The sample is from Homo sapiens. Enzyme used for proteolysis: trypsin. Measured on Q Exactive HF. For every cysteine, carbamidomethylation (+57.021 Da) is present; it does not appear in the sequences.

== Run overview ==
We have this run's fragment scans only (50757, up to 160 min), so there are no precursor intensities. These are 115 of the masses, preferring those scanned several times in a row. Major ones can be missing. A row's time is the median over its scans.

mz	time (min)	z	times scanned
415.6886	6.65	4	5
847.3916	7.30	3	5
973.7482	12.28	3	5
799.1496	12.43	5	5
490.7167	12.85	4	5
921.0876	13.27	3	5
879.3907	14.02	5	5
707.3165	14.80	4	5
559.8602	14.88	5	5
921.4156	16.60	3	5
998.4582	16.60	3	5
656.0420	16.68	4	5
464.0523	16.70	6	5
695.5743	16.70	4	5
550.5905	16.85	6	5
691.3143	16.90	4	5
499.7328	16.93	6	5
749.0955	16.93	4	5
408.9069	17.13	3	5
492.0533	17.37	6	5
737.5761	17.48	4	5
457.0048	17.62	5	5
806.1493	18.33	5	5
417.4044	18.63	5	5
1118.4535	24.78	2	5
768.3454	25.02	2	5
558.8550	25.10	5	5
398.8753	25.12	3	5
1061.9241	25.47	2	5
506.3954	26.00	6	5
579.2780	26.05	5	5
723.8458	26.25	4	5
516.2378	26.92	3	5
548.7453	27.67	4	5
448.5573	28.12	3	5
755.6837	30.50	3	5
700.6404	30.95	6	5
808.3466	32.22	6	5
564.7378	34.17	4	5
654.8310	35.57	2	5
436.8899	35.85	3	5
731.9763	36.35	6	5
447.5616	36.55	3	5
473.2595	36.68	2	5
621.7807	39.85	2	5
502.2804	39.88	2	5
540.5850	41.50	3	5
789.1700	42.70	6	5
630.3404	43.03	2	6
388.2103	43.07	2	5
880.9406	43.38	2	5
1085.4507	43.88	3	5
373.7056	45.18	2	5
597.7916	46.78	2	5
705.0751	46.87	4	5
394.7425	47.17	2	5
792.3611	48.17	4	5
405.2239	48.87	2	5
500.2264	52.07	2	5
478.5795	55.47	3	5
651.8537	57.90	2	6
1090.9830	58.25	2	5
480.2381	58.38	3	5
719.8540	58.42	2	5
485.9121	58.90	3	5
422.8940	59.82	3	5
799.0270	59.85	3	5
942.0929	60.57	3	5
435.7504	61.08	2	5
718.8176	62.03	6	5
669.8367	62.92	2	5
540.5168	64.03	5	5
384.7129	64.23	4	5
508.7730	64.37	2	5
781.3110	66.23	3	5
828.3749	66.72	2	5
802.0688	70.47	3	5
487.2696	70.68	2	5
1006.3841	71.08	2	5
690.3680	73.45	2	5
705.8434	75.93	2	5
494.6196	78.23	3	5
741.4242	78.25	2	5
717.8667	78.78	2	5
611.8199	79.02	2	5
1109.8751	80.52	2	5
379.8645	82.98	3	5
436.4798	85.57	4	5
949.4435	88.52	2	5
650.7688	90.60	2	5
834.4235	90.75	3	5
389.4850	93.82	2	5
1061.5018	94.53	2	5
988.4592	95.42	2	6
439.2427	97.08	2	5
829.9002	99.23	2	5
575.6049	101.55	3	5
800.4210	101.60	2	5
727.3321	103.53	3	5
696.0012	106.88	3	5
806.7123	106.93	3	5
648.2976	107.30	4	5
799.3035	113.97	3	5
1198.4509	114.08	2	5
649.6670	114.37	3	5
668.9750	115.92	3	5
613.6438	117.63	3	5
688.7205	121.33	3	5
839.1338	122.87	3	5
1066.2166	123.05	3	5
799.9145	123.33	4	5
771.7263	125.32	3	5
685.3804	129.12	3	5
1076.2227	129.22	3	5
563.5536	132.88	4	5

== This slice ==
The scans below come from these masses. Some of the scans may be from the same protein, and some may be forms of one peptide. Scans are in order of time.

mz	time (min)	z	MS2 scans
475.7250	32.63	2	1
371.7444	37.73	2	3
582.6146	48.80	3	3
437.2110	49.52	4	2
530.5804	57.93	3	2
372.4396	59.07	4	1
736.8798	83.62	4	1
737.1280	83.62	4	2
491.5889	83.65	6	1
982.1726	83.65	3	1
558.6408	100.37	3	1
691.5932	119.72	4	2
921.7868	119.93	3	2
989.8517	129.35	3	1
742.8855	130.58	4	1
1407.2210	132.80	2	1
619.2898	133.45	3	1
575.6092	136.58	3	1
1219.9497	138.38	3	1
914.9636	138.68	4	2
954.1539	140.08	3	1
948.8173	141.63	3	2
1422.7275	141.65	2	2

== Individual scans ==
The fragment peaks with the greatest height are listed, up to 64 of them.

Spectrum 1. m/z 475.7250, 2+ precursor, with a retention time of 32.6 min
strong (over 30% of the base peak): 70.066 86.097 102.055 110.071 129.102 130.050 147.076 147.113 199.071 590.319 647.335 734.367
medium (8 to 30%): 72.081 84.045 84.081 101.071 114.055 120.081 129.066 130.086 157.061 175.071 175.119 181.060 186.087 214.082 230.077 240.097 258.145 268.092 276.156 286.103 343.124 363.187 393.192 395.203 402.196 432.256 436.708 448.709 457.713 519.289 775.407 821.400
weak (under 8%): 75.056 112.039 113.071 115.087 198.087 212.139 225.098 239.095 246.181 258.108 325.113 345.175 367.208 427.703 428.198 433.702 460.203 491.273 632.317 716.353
Best hit: (ac)-SSSGLNSEK
Estimated probability: 99%
From: Bleomycin hydrolase (BLMH, Q13867)
Assigned peaks: 147.113 -> y1, 276.156 -> y2, 363.187 -> y3, 590.319 -> y5, 647.335 -> y6, 734.367 -> y7, 821.400 -> y8, 130.050 -> b1, 129.102 -> y1-H2O, 130.086 -> y1-NH3, 258.145 -> y2-H2O, 345.175 -> y3-H2O, 460.203 -> y4-NH3, 716.353 -> y7-H2O, 402.196 -> y8-H2O++, 199.071 -> b2-H2O, 286.103 -> b3-H2O, 343.124 -> b4-H2O, 102.055 -> a1, 147.076 -> int SS-CO, 157.061 -> int SS-H2O, 175.071 -> int SS, 84.045 -> Imm-E-H2O, 84.081 -> Imm-K-NH3, 86.097 -> Imm-L/I

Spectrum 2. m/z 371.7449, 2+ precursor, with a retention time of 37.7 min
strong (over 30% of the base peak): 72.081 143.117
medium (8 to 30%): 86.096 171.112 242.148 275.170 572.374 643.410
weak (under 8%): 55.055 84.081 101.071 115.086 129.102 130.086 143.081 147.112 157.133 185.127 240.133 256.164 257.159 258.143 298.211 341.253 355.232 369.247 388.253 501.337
Best hit: VAALIQK
Estimated probability: 99%
From: Bleomycin hydrolase (BLMH, Q13867) (or a close relative)
Assigned peaks: 147.112 -> y1, 275.170 -> y2, 388.253 -> y3, 501.337 -> y4, 572.374 -> y5, 643.410 -> y6, 171.112 -> b2, 242.148 -> b3, 355.232 -> b4, 129.102 -> y1-H2O, 130.086 -> y1-NH3, 257.159 -> y2-H2O, 258.143 -> y2-NH3, 143.117 -> a2, 115.086 -> int AA-CO, 143.081 -> int AA, 157.133 -> int AL-CO, 185.127 -> int AL, 256.164 -> int AAL, 298.211 -> int ALI, 369.247 -> int AALI, 72.081 -> Imm-V, 84.081 -> Imm-K-NH3, 86.096 -> Imm-L/I, 101.071 -> Imm-Q

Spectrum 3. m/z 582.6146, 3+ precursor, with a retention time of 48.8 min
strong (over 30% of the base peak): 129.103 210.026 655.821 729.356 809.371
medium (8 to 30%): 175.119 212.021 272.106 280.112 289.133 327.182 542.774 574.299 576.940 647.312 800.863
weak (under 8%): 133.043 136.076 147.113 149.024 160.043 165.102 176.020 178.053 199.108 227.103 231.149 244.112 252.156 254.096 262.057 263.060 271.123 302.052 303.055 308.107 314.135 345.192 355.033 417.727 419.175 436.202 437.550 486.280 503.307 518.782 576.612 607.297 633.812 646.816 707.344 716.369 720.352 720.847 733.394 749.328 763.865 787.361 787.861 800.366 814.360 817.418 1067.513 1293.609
Best hit: KCFPESYTTEATRR
Estimated probability: 99%
From: Bleomycin hydrolase (BLMH, Q13867)
Assigned peaks: 175.119 -> y1, 503.307 -> y4, 252.156 -> y4++, 733.394 -> y6, 417.727 -> y7++, 542.774 -> y9++, 607.297 -> y10++, 655.821 -> y11++, 437.550 -> y11+++, 729.356 -> y12++, 809.371 -> y13++, 289.133 -> b2, 436.202 -> b3, 749.328 -> b6, 486.280 -> y4-NH3, 716.369 -> y6-NH3, 817.418 -> y7-NH3, 1067.513 -> y9-NH3, 1293.609 -> y11-NH3, 646.816 -> y11-H2O++, 647.312 -> y11-NH3++, 720.352 -> y12-H2O++, 720.847 -> y12-NH3++, 800.366 -> y13-H2O++, 800.863 -> y13-NH3++, 271.123 -> b2-H2O, 272.106 -> b2-NH3, 419.175 -> b3-NH3, 576.612 -> p-H2O+++, 576.940 -> p-NH3+++, 199.108 -> int PE-CO, 227.103 -> int PE, 280.112 -> int CF-CO, 308.107 -> int CF, 314.135 -> int PES, 133.043 -> Imm-C(cam), 136.076 -> Imm-Y

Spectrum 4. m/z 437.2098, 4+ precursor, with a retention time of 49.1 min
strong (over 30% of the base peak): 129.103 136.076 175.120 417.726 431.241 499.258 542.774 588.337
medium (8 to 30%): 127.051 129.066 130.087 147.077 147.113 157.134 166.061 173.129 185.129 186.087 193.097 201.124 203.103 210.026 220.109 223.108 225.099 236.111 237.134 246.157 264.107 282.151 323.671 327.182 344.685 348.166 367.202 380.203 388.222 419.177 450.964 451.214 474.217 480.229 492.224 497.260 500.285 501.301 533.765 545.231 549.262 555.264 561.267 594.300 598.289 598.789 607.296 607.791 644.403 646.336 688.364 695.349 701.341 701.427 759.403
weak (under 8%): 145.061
Same neutral mass as scan 3, at another charge and at about the same time. The peaks in common include that scan's y1, y7++, y9++ and y10++.
Best hit: KCFPESYTTEATRR
Estimated probability: 90%
From: Bleomycin hydrolase (BLMH, Q13867)
Assigned peaks: 175.120 -> y1, 367.202 -> y6++, 417.726 -> y7++, 499.258 -> y8++, 542.774 -> y9++, 607.296 -> y10++, 533.765 -> y9-H2O++, 598.289 -> y10-H2O++, 419.177 -> b3-NH3, 136.076 -> Imm-Y, 598.789 -> y10-H2O++ 13C

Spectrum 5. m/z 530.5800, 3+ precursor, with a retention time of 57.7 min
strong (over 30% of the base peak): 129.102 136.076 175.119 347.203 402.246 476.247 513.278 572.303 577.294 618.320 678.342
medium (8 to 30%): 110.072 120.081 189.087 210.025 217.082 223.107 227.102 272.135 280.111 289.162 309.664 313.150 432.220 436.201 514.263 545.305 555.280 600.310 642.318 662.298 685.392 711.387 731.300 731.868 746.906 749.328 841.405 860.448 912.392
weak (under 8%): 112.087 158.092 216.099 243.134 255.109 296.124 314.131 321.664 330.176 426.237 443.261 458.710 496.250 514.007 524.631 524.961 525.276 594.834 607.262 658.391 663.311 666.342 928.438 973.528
Relative to scan 3, this peptide measures about 156.10 Da lighter. The peaks in common include that scan's b3, b6 and y1. Moved by the same mass: that scan's y4 to 347.203 (y3 here), y6 to 577.294 (y5 here).
Best hit: KCFPESYTTEATR
Estimated probability: 99%
From: Bleomycin hydrolase (BLMH, Q13867)
Assigned peaks: 175.119 -> y1, 347.203 -> y3, 476.247 -> y4, 577.294 -> y5, 678.342 -> y6, 841.405 -> y7, 928.438 -> y8, 436.201 -> b3, 662.298 -> b5, 749.328 -> b6, 912.392 -> b7, 158.092 -> y1-NH3, 330.176 -> y3-NH3, 112.087 -> Imm-R-NH3, 120.081 -> Imm-F, 136.076 -> Imm-Y

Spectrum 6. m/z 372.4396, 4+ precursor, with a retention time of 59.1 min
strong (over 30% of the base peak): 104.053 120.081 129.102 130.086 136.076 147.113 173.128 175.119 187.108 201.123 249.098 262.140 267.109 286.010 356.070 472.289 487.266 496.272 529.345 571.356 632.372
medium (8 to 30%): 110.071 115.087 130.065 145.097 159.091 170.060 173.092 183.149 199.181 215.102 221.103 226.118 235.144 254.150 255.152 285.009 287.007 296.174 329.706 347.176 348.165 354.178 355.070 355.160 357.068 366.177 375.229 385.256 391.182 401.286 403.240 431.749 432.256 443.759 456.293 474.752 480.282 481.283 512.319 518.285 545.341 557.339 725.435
Best hit: EHVKPLFNMEDK
Estimated probability: 90%
From: Bleomycin hydrolase (BLMH, Q13867)
Assigned peaks: 147.113 -> y1, 262.140 -> y2, 391.182 -> y3, 267.109 -> b2, 366.177 -> b3, 129.102 -> y1-H2O, 130.086 -> y1-NH3, 249.098 -> b2-H2O, 348.165 -> b3-H2O, 474.752 -> b8-NH3++, 104.053 -> Imm-M, 110.071 -> Imm-H, 120.081 -> Imm-F

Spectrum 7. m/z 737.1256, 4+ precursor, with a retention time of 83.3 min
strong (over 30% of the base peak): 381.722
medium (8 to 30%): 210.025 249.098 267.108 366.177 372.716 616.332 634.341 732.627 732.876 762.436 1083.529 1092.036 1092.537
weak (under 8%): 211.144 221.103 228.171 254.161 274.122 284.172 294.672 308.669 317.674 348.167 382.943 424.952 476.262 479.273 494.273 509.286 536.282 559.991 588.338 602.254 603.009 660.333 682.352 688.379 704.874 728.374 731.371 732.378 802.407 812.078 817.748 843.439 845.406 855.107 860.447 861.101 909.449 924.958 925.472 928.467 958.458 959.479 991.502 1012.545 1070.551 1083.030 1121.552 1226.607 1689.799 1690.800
Best hit: EHVKPLFN(deam)MEDKICLVNDPRPQHK
Estimated probability: 75%
Could also be: EHVKPLFNMEDKICLVNDPRPQHK as its M+1 isotope (10%)
A deamidated peptide is hard to tell from a heavier isotope of the unmodified one.
From: Bleomycin hydrolase (BLMH, Q13867)
Assigned peaks for the first candidate: 284.172 -> y2, 509.286 -> y4, 762.436 -> y6, 381.722 -> y6++, 991.502 -> y8, 682.352 -> y11++, 860.447 -> y14++, 924.958 -> y15++, 1121.552 -> y18++, 267.108 -> b2, 366.177 -> b3, 494.273 -> b4, 1226.607 -> b10, 928.467 -> b15++, 1092.537 -> b18++, 845.406 -> b21+++, 249.098 -> b2-H2O, 348.167 -> b3-H2O, 476.262 -> b4-H2O, 1083.529 -> b18-H2O++, 732.627 -> p-H2O++++, 732.876 -> p-NH3++++, 211.144 -> int PL, 228.171 -> int VK, 254.161 -> int PR, 274.122 -> int IC, 479.273 -> int PRPQ, 616.332 -> int PRPQH

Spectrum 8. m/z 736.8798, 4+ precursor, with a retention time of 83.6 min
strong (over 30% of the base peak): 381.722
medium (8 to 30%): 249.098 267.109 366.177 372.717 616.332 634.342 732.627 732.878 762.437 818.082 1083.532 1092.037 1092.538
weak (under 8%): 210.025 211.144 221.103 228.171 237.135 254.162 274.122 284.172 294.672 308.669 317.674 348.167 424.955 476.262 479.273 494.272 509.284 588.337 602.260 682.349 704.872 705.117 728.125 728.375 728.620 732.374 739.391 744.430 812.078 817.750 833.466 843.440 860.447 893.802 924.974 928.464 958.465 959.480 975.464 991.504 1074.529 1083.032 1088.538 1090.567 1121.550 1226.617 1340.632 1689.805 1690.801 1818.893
Best hit: EHVKPLFNMEDKICLVNDPRPQHK
Estimated probability: 99%
From: Bleomycin hydrolase (BLMH, Q13867)
Assigned peaks: 284.172 -> y2, 509.284 -> y4, 762.437 -> y6, 381.722 -> y6++, 991.504 -> y8, 1090.567 -> y9, 682.349 -> y11++, 860.447 -> y14++, 924.974 -> y15++, 817.750 -> y20+++, 267.109 -> b2, 366.177 -> b3, 494.272 -> b4, 1340.632 -> b11, 1092.037 -> b18++, 249.098 -> b2-H2O, 348.167 -> b3-H2O, 476.262 -> b4-H2O, 833.466 -> b7-H2O, 1083.032 -> b18-H2O++, 1083.532 -> b18-NH3++, 732.374 -> p-H2O++++, 732.627 -> p-NH3++++, 211.144 -> int PL, 228.171 -> int VK, 237.135 -> int HV, 254.162 -> int PR, 274.122 -> int IC, 479.273 -> int PRPQ, 616.332 -> int PRPQH, 732.878 -> p-NH3++++ 13C, 818.082 -> y20+++ 13C, 1092.538 -> b18++ 13C

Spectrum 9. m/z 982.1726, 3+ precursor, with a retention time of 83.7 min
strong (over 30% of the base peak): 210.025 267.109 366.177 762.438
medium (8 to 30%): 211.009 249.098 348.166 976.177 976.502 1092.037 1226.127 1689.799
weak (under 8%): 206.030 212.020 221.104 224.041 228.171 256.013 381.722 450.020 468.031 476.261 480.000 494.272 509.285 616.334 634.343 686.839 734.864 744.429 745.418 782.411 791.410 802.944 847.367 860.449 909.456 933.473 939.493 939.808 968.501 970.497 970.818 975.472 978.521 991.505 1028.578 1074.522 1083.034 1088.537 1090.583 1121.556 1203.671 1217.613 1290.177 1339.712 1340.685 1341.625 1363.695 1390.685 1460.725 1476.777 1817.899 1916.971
The same neutral mass as scan 8, in a different charge state and at about the same time. The peaks in common include scan 8's b4, b18++, y4, y6, y6++, y8, y9 and y14++.
Best hit: EHVKPLFNMEDKICLVNDPRPQHK
Estimated probability: 99%
From: Bleomycin hydrolase (BLMH, Q13867)
Assigned peaks: 509.285 -> y4, 762.438 -> y6, 381.722 -> y6++, 991.505 -> y8, 1090.583 -> y9, 1203.671 -> y10, 1363.695 -> y11, 1476.777 -> y12, 802.944 -> y13++, 860.449 -> y14++, 1226.127 -> y20++, 1290.177 -> y21++, 1339.712 -> y22++, 267.109 -> b2, 366.177 -> b3, 494.272 -> b4, 734.864 -> b12++, 791.410 -> b13++, 1092.037 -> b18++, 745.418 -> y6-NH3, 1217.613 -> y20-NH3++, 249.098 -> b2-H2O, 348.166 -> b3-H2O, 476.261 -> b4-H2O, 782.411 -> b13-H2O++, 968.501 -> b16-H2O++, 1083.034 -> b18-H2O++, 1390.685 -> b23-H2O++, 976.177 -> p-H2O+++, 976.502 -> p-NH3+++, 228.171 -> int VK, 616.334 -> int PRPQH

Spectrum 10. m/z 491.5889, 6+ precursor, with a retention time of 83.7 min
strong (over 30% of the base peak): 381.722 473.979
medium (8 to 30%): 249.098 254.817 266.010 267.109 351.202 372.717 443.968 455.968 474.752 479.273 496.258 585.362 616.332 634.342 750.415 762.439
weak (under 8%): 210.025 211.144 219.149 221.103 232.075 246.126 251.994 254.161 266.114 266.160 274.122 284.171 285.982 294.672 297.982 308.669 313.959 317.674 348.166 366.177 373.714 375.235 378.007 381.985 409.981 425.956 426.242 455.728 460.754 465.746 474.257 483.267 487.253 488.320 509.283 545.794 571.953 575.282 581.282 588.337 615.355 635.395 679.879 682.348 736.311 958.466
Same neutral mass as scan 8, in a different charge state and at about the same time. The peaks in common include scan 8's b2, b3, y2, y4, y6, y6++ and y11++.
Best hit: EHVKPLFNMEDKICLVNDPRPQHK
Estimated probability: 90%
From: Bleomycin hydrolase (BLMH, Q13867)
Assigned peaks: 284.171 -> y2, 509.283 -> y4, 762.439 -> y6, 381.722 -> y6++, 254.817 -> y6+++, 496.258 -> y8++, 545.794 -> y9++, 682.348 -> y11++, 267.109 -> b2, 366.177 -> b3, 426.242 -> b7++, 483.267 -> b8++, 581.282 -> b14+++, 266.160 -> y2-H2O, 487.253 -> y8-H2O++, 249.098 -> b2-H2O, 348.166 -> b3-H2O, 474.257 -> b8-H2O++, 474.752 -> b8-NH3++, 479.273 -> int PRPQ, 616.332 -> int PRPQH

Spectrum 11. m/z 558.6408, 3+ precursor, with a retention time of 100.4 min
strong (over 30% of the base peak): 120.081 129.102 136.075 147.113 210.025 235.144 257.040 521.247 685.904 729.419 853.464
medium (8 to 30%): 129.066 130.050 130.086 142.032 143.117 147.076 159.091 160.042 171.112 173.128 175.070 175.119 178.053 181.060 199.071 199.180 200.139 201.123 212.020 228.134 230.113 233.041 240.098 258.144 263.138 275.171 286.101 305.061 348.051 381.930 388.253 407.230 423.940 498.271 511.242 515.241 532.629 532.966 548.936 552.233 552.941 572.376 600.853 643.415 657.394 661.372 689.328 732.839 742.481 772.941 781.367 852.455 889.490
Relative to scan 2, the neutral mass is about 931.43 Da heavier. Recurring here: that scan's y1, y2, y3, y5 and y6.
Best hit: (ac)-SSSGLNSEKVAALIQK
Estimated probability: 99%
From: Bleomycin hydrolase (BLMH, Q13867)
Assigned peaks: 147.113 -> y1, 275.171 -> y2, 388.253 -> y3, 572.376 -> y5, 643.415 -> y6, 742.481 -> y7, 600.853 -> y11++, 657.394 -> y12++, 685.904 -> y13++, 729.419 -> y14++, 772.941 -> y15++, 130.050 -> b1, 129.102 -> y1-H2O, 130.086 -> y1-NH3, 258.144 -> y2-NH3, 199.071 -> b2-H2O, 286.101 -> b3-H2O

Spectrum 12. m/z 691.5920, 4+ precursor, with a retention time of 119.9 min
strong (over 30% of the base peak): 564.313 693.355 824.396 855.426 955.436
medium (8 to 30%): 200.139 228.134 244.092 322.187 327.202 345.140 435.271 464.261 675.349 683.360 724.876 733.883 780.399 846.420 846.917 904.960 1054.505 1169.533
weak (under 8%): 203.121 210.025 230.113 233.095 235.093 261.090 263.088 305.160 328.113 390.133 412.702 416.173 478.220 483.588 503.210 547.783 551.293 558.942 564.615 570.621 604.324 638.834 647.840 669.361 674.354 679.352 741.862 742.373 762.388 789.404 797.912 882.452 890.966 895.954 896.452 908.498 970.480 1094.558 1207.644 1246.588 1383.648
Best hit: NLVHSGATKGEISATQDVMMEEIFR
Estimated probability: 99%
From: Bleomycin hydrolase (BLMH, Q13867)
Assigned peaks: 322.187 -> y2, 435.271 -> y3, 564.313 -> y4, 693.355 -> y5, 824.396 -> y6, 412.702 -> y6++, 955.436 -> y7, 478.220 -> y7++, 1054.505 -> y8, 1169.533 -> y9, 228.134 -> b2, 327.202 -> b3, 464.261 -> b4, 551.293 -> b5, 679.352 -> b7, 780.399 -> b8, 908.498 -> b9, 1094.558 -> b11, 547.783 -> b11++, 1207.644 -> b12, 604.324 -> b12++, 647.840 -> b13++, 683.360 -> b14++, 733.883 -> b15++, 797.912 -> b16++, 855.426 -> b17++, 570.621 -> b17+++, 904.960 -> b18++, 970.480 -> b19++, 305.160 -> y2-NH3, 675.349 -> y5-H2O, 762.388 -> b8-H2O, 638.834 -> b13-H2O++, 674.354 -> b14-H2O++, 724.876 -> b15-H2O++, 789.404 -> b16-NH3++, 846.420 -> b17-H2O++, 846.917 -> b17-NH3++, 895.954 -> b18-H2O++, 896.452 -> b18-NH3++, 200.139 -> a2, 230.113 -> int TQ, 233.095 -> int ME-CO, 235.093 -> int MM-CO, 244.092 -> int QD, 261.090 -> int ME, 263.088 -> int MM, 345.140 -> int TQD, 390.133 -> int MEE

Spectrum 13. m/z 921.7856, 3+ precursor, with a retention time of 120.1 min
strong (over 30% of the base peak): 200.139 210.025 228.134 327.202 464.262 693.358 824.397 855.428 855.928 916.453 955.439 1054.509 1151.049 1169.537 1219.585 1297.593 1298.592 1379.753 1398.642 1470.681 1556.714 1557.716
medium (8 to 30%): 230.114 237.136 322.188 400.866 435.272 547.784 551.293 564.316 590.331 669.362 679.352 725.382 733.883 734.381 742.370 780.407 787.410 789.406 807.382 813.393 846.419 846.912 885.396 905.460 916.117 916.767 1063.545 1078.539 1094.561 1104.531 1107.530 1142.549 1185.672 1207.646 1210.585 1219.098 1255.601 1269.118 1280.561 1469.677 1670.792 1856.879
Same neutral mass as scan 12, in a different charge state and at about the same time. The peaks in common include that scan's y2, y3, y4, y5, y6, y7, y8 and y9.
Best hit: NLVHSGATKGEISATQDVMMEEIFR
Estimated probability: 99%
From: Bleomycin hydrolase (BLMH, Q13867)
Assigned peaks: 322.188 -> y2, 435.272 -> y3, 564.316 -> y4, 693.358 -> y5, 824.397 -> y6, 955.439 -> y7, 1054.509 -> y8, 1169.537 -> y9, 1297.593 -> y10, 1398.642 -> y11, 1469.677 -> y12, 1556.714 -> y13, 228.134 -> b2, 327.202 -> b3, 464.262 -> b4, 551.293 -> b5, 679.352 -> b7, 780.407 -> b8, 1094.561 -> b11, 547.784 -> b11++, 1207.646 -> b12, 733.883 -> b15++, 855.428 -> b17++, 1280.561 -> y10-NH3, 789.406 -> b16-NH3++, 846.419 -> b17-H2O++, 846.912 -> b17-NH3++, 200.139 -> a2, 916.117 -> p-NH3+++, 230.114 -> int TQ, 237.136 -> int VH, 734.381 -> b15++ 13C, 855.928 -> b17++ 13C, 916.453 -> p-NH3+++ 13C, 1298.592 -> y10 13C, 1470.681 -> y12 13C, 1557.716 -> y13 13C

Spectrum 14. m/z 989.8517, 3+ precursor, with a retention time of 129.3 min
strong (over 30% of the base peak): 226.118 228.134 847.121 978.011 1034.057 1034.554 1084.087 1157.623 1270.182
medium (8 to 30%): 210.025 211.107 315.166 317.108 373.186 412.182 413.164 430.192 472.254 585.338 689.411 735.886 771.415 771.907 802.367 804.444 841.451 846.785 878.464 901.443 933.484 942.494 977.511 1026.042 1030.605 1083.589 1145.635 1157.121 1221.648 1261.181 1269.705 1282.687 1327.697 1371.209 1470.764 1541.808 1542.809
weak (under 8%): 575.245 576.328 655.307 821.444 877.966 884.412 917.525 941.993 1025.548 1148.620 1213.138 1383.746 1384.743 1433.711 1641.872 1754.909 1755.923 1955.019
Best hit: LNSDPQFVLAQNVGTTHDLLDICLKR
Estimated probability: 99%
From: Bleomycin hydrolase (BLMH, Q13867)
Assigned peaks: 576.328 -> y4, 689.411 -> y5, 804.444 -> y6, 917.525 -> y7, 1030.605 -> y8, 1145.635 -> y9, 1282.687 -> y10, 1383.746 -> y11, 1541.808 -> y13, 771.415 -> y13++, 1754.909 -> y15, 877.966 -> y15++, 941.993 -> y16++, 977.511 -> y17++, 1034.057 -> y18++, 1083.589 -> y19++, 1157.121 -> y20++, 228.134 -> b2, 315.166 -> b3, 430.192 -> b4, 655.307 -> b6, 802.367 -> b7, 901.443 -> b8, 933.484 -> y16-NH3++, 1025.548 -> y18-NH3++, 1148.620 -> y20-NH3++, 211.107 -> b2-NH3, 412.182 -> b4-H2O, 413.164 -> b4-NH3, 884.412 -> b8-NH3, 317.108 -> int NSD, 373.186 -> int PQF, 472.254 -> int PQFV, 585.338 -> int PQFVL, 878.464 -> y15++ 13C, 978.011 -> y17++ 13C, 1026.042 -> y18-NH3++ 13C, 1034.554 -> y18++ 13C, 1384.743 -> y11 13C, 1542.809 -> y13 13C, 1755.923 -> y15 13C

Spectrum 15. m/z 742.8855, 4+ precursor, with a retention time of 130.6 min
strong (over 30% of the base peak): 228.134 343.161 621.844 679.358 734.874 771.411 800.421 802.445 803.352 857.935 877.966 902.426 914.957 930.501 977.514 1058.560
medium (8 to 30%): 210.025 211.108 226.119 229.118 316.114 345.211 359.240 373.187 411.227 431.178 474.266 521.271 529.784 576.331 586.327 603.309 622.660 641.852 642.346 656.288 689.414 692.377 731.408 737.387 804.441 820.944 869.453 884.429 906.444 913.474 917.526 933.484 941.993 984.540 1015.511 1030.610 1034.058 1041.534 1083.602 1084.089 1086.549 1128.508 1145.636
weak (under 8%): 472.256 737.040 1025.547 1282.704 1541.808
Compared with scan 14, this peptide measures about 0.98 Da heavier. Shared peaks include scan 14's y9, y10, y13, y13++, y15++, y16++, y17++ and y18++. Shifted by that mass: scan 14's b2 to 229.118, b4 to 431.178, b6 to 656.288, b7 to 803.352, b8 to 902.426.
Best hit: LN(deam)SDPQFVLAQNVGTTHDLLDICLKR
Estimated probability: 75%
Could also be: LNSDPQ(deam)FVLAQNVGTTHDLLDICLKR (5%)
Positional isomers that this scan does not fully resolve.
From: Bleomycin hydrolase (BLMH, Q13867), if the peptide is right
Assigned peaks for the first candidate: 576.331 -> y4, 689.414 -> y5, 345.211 -> y5++, 804.441 -> y6, 917.526 -> y7, 1030.610 -> y8, 1145.636 -> y9, 1282.704 -> y10, 641.852 -> y10++, 692.377 -> y11++, 1541.808 -> y13, 771.411 -> y13++, 820.944 -> y14++, 877.966 -> y15++, 941.993 -> y16++, 977.514 -> y17++, 1034.058 -> y18++, 229.118 -> b2, 431.178 -> b4, 656.288 -> b6, 803.352 -> b7, 902.426 -> b8, 1015.511 -> b9, 1086.549 -> b10, 869.453 -> y15-NH3++, 933.484 -> y16-NH3++, 1025.547 -> y18-NH3++, 211.108 -> b2-H2O, 1058.560 -> a10, 373.187 -> int PQF, 472.256 -> int PQFV

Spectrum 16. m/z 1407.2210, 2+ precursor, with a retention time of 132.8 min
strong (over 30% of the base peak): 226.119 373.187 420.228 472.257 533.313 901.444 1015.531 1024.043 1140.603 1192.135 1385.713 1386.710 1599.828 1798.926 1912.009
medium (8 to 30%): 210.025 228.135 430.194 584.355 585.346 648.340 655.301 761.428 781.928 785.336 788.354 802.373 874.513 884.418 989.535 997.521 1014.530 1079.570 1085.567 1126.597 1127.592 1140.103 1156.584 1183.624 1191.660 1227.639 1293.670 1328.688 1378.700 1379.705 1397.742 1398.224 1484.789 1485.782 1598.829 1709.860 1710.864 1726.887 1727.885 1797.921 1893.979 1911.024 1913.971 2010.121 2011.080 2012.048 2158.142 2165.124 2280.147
Best hit: LNSDPQFVLAQN(deam)VGTTHDLLDICLK as its M+1 isotope
Estimated probability: 65%
Could also be: LNSDPQFVLAQ(deam)NVGTTHDLLDICLK as its M+1 isotope (20%)
From: Bleomycin hydrolase (BLMH, Q13867)
Assigned peaks for the first candidate: 420.228 -> y3, 533.313 -> y4, 648.340 -> y5, 761.428 -> y6, 874.513 -> y7, 989.535 -> y8, 1126.597 -> y9, 1227.639 -> y10, 1328.688 -> y11, 1385.713 -> y12, 1484.789 -> y13, 1599.828 -> y14, 1727.885 -> y15, 1798.926 -> y16, 1912.009 -> y17, 2011.080 -> y18, 2158.142 -> y19, 1079.570 -> y19++, 1192.135 -> y21++, 228.135 -> b2, 430.194 -> b4, 655.301 -> b6, 802.373 -> b7, 901.444 -> b8, 1014.530 -> b9, 1085.567 -> b10, 2165.124 -> b20, 2280.147 -> b21, 1709.860 -> y15-H2O, 1710.864 -> y15-NH3, 1893.979 -> y17-H2O, 997.521 -> y18-NH3++, 1183.624 -> y21-NH3++, 785.336 -> b7-NH3, 884.418 -> b8-NH3, 1398.224 -> p-NH3++, 226.119 -> int PQ, 373.187 -> int PQF, 472.257 -> int PQFV, 585.346 -> int PQFVL, 1015.531 -> b9 13C, 1127.592 -> y9 13C, 1386.710 -> y12 13C, 1485.782 -> y13 13C

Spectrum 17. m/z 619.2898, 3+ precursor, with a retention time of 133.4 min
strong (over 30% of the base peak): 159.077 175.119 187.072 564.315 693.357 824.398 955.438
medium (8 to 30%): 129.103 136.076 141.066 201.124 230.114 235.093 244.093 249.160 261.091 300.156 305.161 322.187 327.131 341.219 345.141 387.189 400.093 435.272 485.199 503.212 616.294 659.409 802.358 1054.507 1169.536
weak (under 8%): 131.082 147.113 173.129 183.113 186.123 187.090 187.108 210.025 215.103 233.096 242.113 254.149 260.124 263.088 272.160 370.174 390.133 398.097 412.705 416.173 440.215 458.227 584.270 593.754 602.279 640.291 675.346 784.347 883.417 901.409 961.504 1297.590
Compared with scan 13, this peptide measures about 907.49 Da lighter. Shared peaks include that scan's y3, y4, y5, y6, y7, y8, y9 and y10. Moved by the same mass: scan 13's b11 to 187.072 (b2 here), b12 to 300.156 (b3 here).
Best hit: GEISATQDVMMEEIFR
Estimated probability: 99%
From: Bleomycin hydrolase (BLMH, Q13867)
Assigned peaks: 175.119 -> y1, 322.187 -> y2, 435.272 -> y3, 564.315 -> y4, 693.357 -> y5, 824.398 -> y6, 412.705 -> y6++, 955.438 -> y7, 1054.507 -> y8, 1169.536 -> y9, 1297.590 -> y10, 187.072 -> b2, 300.156 -> b3, 387.189 -> b4, 458.227 -> b5, 802.358 -> b8, 305.161 -> y2-NH3, 675.346 -> y5-H2O, 640.291 -> y10-H2O++, 440.215 -> b5-H2O, 784.347 -> b8-H2O, 883.417 -> b9-H2O, 159.077 -> a2, 272.160 -> a3, 173.129 -> int IS-CO, 183.113 -> int IS-H2O, 187.108 -> int DV-CO, 201.124 -> int IS, 215.103 -> int DV, 230.114 -> int TQ, 233.096 -> int ME-CO, 235.093 -> int MM-CO, 242.113 -> int SAT-H2O, 244.093 -> int QD, 260.124 -> int SAT, 261.091 -> int ME, 263.088 -> int MM, 327.131 -> int TQD-H2O, 345.141 -> int TQD, 390.133 -> int MEE

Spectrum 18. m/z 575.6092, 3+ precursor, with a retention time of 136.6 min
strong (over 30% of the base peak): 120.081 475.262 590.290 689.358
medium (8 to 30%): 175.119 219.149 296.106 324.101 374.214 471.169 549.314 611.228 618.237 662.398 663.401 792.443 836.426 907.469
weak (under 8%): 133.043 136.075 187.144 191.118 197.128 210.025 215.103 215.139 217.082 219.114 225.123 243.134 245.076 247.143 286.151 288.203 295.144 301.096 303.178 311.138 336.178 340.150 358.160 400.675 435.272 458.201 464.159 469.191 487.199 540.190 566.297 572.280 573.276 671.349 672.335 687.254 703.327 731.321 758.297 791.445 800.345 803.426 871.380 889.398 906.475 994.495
Best hit: CYFFLSAFVDTAQR
Estimated probability: 99%
From: Bleomycin hydrolase (BLMH, Q13867)
Assigned peaks: 175.119 -> y1, 303.178 -> y2, 374.214 -> y3, 475.262 -> y4, 590.290 -> y5, 689.358 -> y6, 836.426 -> y7, 907.469 -> y8, 994.495 -> y9, 324.101 -> b2, 471.169 -> b3, 618.237 -> b4, 731.321 -> b5, 889.398 -> b7, 286.151 -> y2-NH3, 572.280 -> y5-H2O, 671.349 -> y6-H2O, 672.335 -> y6-NH3, 336.178 -> y6-H2O++, 800.345 -> b6-H2O, 871.380 -> b7-H2O, 133.043 -> a1, 296.106 -> a2, 703.327 -> a5, 191.118 -> int AF-CO, 215.103 -> int VD, 217.082 -> int DT, 219.114 -> int AF, 219.149 -> int FV-CO, 247.143 -> int FV, 295.144 -> int FF, 311.138 -> int YF, 120.081 -> Imm-F, 136.075 -> Imm-Y

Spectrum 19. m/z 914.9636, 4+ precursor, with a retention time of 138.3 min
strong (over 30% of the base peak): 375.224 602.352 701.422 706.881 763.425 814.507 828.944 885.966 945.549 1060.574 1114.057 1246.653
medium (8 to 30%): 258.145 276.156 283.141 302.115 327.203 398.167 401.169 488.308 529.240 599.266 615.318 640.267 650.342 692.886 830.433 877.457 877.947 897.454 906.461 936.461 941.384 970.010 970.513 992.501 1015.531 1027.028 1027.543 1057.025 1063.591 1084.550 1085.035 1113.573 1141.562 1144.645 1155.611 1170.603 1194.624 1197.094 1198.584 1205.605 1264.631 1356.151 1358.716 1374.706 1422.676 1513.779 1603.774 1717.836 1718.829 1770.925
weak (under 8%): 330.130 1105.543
Best hit: KEPEDGRLVQFLLMNPANDGGQWDMLVNIVEK as its M+1 isotope
Estimated probability: 99%
From: Bleomycin hydrolase (BLMH, Q13867)
Assigned peaks: 276.156 -> y2, 375.224 -> y3, 488.308 -> y4, 602.352 -> y5, 701.422 -> y6, 814.507 -> y7, 945.549 -> y8, 1060.574 -> y9, 1246.653 -> y10, 1374.706 -> y11, 1603.774 -> y14, 1717.836 -> y15, 258.145 -> b2, 599.266 -> b5, 650.342 -> b11++, 706.881 -> b12++, 763.425 -> b13++, 828.944 -> b14++, 1770.925 -> b15, 885.966 -> b15++, 970.010 -> b17++, 1027.028 -> b18++, 1084.550 -> b19++, 1141.562 -> b21++, 1205.605 -> b22++, 1356.151 -> b24++, 615.318 -> y10-NH3++, 877.457 -> b15-NH3++, 1197.094 -> b22-NH3++, 327.203 -> a3, 283.141 -> int NPA, 302.115 -> int WD, 398.167 -> int PAND, 970.513 -> b17++ 13C, 1718.829 -> y15 13C

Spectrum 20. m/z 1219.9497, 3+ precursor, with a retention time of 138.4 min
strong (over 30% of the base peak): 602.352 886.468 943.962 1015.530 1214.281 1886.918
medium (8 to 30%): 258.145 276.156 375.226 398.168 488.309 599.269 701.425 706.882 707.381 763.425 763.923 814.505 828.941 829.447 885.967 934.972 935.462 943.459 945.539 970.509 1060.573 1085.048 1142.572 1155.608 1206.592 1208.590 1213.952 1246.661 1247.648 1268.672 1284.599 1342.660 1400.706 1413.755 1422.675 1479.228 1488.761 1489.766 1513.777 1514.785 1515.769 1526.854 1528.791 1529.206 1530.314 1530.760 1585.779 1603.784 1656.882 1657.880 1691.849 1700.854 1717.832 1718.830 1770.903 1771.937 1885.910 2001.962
Best hit: KEPEDGRLVQFLLMN(deam)PANDGGQWDMLVNIVEK as its M+1 isotope
Estimated probability: 75%
Could also be: KEPEDGRLVQFLLMNPANDGGQWDMLVNIVEK as its M+2 isotope (15%)
A deamidated peptide is hard to tell from a heavier isotope of the unmodified one.
From: Bleomycin hydrolase (BLMH, Q13867)
Assigned peaks for the first candidate: 276.156 -> y2, 375.226 -> y3, 488.309 -> y4, 602.352 -> y5, 701.425 -> y6, 814.505 -> y7, 945.539 -> y8, 1060.573 -> y9, 1246.661 -> y10, 1488.761 -> y13, 1603.784 -> y14, 1717.832 -> y15, 1885.910 -> y17, 943.459 -> y17++, 258.145 -> b2, 599.269 -> b5, 706.882 -> b12++, 763.425 -> b13++, 1656.882 -> b14, 828.941 -> b14++, 1771.937 -> b15, 886.468 -> b15++, 934.972 -> b16++, 970.509 -> b17++, 1085.048 -> b19++, 1585.779 -> y14-H2O, 1691.849 -> y30-NH3++, 1213.952 -> p-NH3+++, 398.168 -> int N(deam)PAN, 707.381 -> b12++ 13C, 763.923 -> b13++ 13C, 829.447 -> b14++ 13C, 943.962 -> y17++ 13C, 1214.281 -> p-NH3+++ 13C, 1489.766 -> y13 13C, 1657.880 -> b14 13C, 1718.830 -> y15 13C, 1886.918 -> y17 13C

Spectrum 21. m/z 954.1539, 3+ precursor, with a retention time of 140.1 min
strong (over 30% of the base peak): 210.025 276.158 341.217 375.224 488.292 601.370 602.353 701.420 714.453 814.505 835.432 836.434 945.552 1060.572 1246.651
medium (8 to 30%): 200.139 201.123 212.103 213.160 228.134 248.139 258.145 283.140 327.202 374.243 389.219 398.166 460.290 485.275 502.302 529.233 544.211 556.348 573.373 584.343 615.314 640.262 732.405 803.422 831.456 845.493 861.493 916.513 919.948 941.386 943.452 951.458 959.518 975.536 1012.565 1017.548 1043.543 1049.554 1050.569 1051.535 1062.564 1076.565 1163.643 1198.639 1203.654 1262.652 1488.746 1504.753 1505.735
Best hit: LVQFLLM(ox)NPANDGGQWDMLVNIVEK
Estimated probability: 99%
From: Bleomycin hydrolase (BLMH, Q13867)
Assigned peaks: 276.158 -> y2, 375.224 -> y3, 602.353 -> y5, 701.420 -> y6, 814.505 -> y7, 945.552 -> y8, 1060.572 -> y9, 1246.651 -> y10, 1488.746 -> y13, 943.452 -> y17++, 213.160 -> b2, 341.217 -> b3, 488.292 -> b4, 601.370 -> b5, 714.453 -> b6, 861.493 -> b7, 975.536 -> b8, 258.145 -> y2-H2O, 1043.543 -> y9-NH3, 615.314 -> y10-NH3++, 584.343 -> b5-NH3, 460.290 -> a4, 573.373 -> a5, 200.139 -> int VQ-CO, 212.103 -> int NP, 228.134 -> int VQ, 283.140 -> int NPA, 327.202 -> int LVN, 374.243 -> int FLL, 389.219 -> int QFL, 398.166 -> int PAND, 502.302 -> int QFLL

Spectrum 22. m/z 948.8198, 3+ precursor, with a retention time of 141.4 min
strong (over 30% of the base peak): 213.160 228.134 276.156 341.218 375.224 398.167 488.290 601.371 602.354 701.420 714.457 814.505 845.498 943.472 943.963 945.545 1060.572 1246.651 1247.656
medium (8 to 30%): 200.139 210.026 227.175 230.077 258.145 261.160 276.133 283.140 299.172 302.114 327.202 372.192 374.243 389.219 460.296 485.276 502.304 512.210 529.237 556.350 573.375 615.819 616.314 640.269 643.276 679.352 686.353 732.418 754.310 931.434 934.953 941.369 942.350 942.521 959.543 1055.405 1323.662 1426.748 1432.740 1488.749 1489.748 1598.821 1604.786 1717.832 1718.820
Against scan 21, the neutral mass is about 16.00 Da lighter. Recurring here: that scan's y3, y5, y6, y7, y8, y9, y10 and y13. Moved by the same mass: scan 21's b7 to 845.498, b8 to 959.543.
Best hit: LVQFLLMNPANDGGQWDMLVNIVEK
Estimated probability: 99%
From: Bleomycin hydrolase (BLMH, Q13867)
Assigned peaks: 276.156 -> y2, 375.224 -> y3, 602.354 -> y5, 701.420 -> y6, 814.505 -> y7, 945.545 -> y8, 1060.572 -> y9, 1246.651 -> y10, 1488.749 -> y13, 1717.832 -> y15, 213.160 -> b2, 341.218 -> b3, 488.290 -> b4, 601.371 -> b5, 714.457 -> b6, 845.498 -> b7, 959.543 -> b8, 258.145 -> y2-H2O, 679.352 -> y11-NH3++, 934.953 -> y17-NH3++, 942.521 -> b8-NH3, 460.296 -> a4, 573.375 -> a5, 200.139 -> int VQ-CO, 227.175 -> int LL, 228.134 -> int VQ, 230.077 -> int ND, 261.160 -> int FL, 276.133 -> int QF, 283.140 -> int NPA, 302.114 -> int WD, 327.202 -> int LVN, 374.243 -> int FLL, 389.219 -> int QFL, 398.167 -> int PAND, 502.304 -> int QFLL, 512.210 -> int PANDGG, 1247.656 -> y10 13C, 1489.748 -> y13 13C, 1718.820 -> y15 13C

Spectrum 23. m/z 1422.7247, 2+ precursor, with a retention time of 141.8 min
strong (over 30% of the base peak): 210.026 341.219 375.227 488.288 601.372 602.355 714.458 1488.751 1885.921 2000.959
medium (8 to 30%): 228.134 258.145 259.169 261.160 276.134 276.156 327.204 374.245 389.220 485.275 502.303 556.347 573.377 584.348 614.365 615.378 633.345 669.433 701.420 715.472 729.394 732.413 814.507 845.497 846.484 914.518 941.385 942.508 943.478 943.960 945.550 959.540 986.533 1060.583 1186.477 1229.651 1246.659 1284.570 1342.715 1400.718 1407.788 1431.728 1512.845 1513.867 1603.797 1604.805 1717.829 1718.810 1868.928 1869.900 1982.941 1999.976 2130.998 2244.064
Same neutral mass as scan 22, in a different charge state and at about the same time. Shared peaks include that scan's y5, y6, y7, y8, y9, y10, y13 and y15.
Best hit: LVQFLLMNPANDGGQWDMLVNIVEK
Estimated probability: 99%
From: Bleomycin hydrolase (BLMH, Q13867)
Assigned peaks: 276.156 -> y2, 375.227 -> y3, 602.355 -> y5, 701.420 -> y6, 814.507 -> y7, 945.550 -> y8, 1060.583 -> y9, 1246.659 -> y10, 1431.728 -> y12, 1488.751 -> y13, 1603.797 -> y14, 1717.829 -> y15, 1885.921 -> y17, 943.478 -> y17++, 1999.976 -> y18, 2130.998 -> y19, 2244.064 -> y20, 341.219 -> b3, 488.288 -> b4, 601.372 -> b5, 714.458 -> b6, 845.497 -> b7, 959.540 -> b8, 258.145 -> y2-H2O, 1982.941 -> y18-NH3, 584.348 -> b5-NH3, 942.508 -> b8-NH3, 573.377 -> a5, 228.134 -> int VQ, 261.160 -> int FL, 276.134 -> int QF, 327.204 -> int LVN, 374.245 -> int FLL, 389.220 -> int QFL, 502.303 -> int QFLL, 1604.805 -> y14 13C

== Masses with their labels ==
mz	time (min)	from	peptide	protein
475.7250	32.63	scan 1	(ac)-SSSGLNSEK	BLMH
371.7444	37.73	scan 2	VAALIQK	BLMH (or a close relative)
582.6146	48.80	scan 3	KCFPESYTTEATRR	BLMH
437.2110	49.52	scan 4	KCFPESYTTEATRR	BLMH
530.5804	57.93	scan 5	KCFPESYTTEATR	BLMH
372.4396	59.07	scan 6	EHVKPLFNMEDK	BLMH
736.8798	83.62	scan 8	EHVKPLFNMEDKICLVNDPRPQHK	BLMH
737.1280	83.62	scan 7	EHVKPLFN(deam)MEDKICLVNDPRPQHK (uncertain)	BLMH
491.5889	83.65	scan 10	EHVKPLFNMEDKICLVNDPRPQHK	BLMH
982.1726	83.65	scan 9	EHVKPLFNMEDKICLVNDPRPQHK	BLMH
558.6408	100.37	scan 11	(ac)-SSSGLNSEKVAALIQK	BLMH
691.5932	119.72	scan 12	NLVHSGATKGEISATQDVMMEEIFR	BLMH
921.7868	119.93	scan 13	NLVHSGATKGEISATQDVMMEEIFR	BLMH
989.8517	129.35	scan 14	LNSDPQFVLAQNVGTTHDLLDICLKR	BLMH
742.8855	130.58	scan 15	LN(deam)SDPQFVLAQNVGTTHDLLDICLKR (uncertain)	BLMH, if the peptide is right
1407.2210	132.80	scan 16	LNSDPQFVLAQN(deam)VGTTHDLLDICLK as its M+1 isotope (uncertain)	BLMH
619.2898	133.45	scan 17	GEISATQDVMMEEIFR	BLMH
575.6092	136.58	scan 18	CYFFLSAFVDTAQR	BLMH
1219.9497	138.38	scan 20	KEPEDGRLVQFLLMN(deam)PANDGGQWDMLVNIVEK as its M+1 isotope (uncertain)	BLMH
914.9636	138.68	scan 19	KEPEDGRLVQFLLMNPANDGGQWDMLVNIVEK as its M+1 isotope	BLMH
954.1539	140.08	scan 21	LVQFLLM(ox)NPANDGGQWDMLVNIVEK	BLMH
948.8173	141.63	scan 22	LVQFLLMNPANDGGQWDMLVNIVEK	BLMH
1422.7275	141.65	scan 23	LVQFLLMNPANDGGQWDMLVNIVEK	BLMH

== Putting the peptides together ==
- Scans 1, 2, 3, 4, 5, 6, 7, 8, 9, 10, 11, 12, 13, 14, 16, 17, 18, 19, 20, 21, 22 and 23: 14 peptides of Bleomycin hydrolase (BLMH, Q13867). These scans cover residues 2-43, 111-156, 163-176, 194-218 and 256-279 of its 455 residues. 1 of the peptides could also come from a close relative. Scan 15 may belong here too.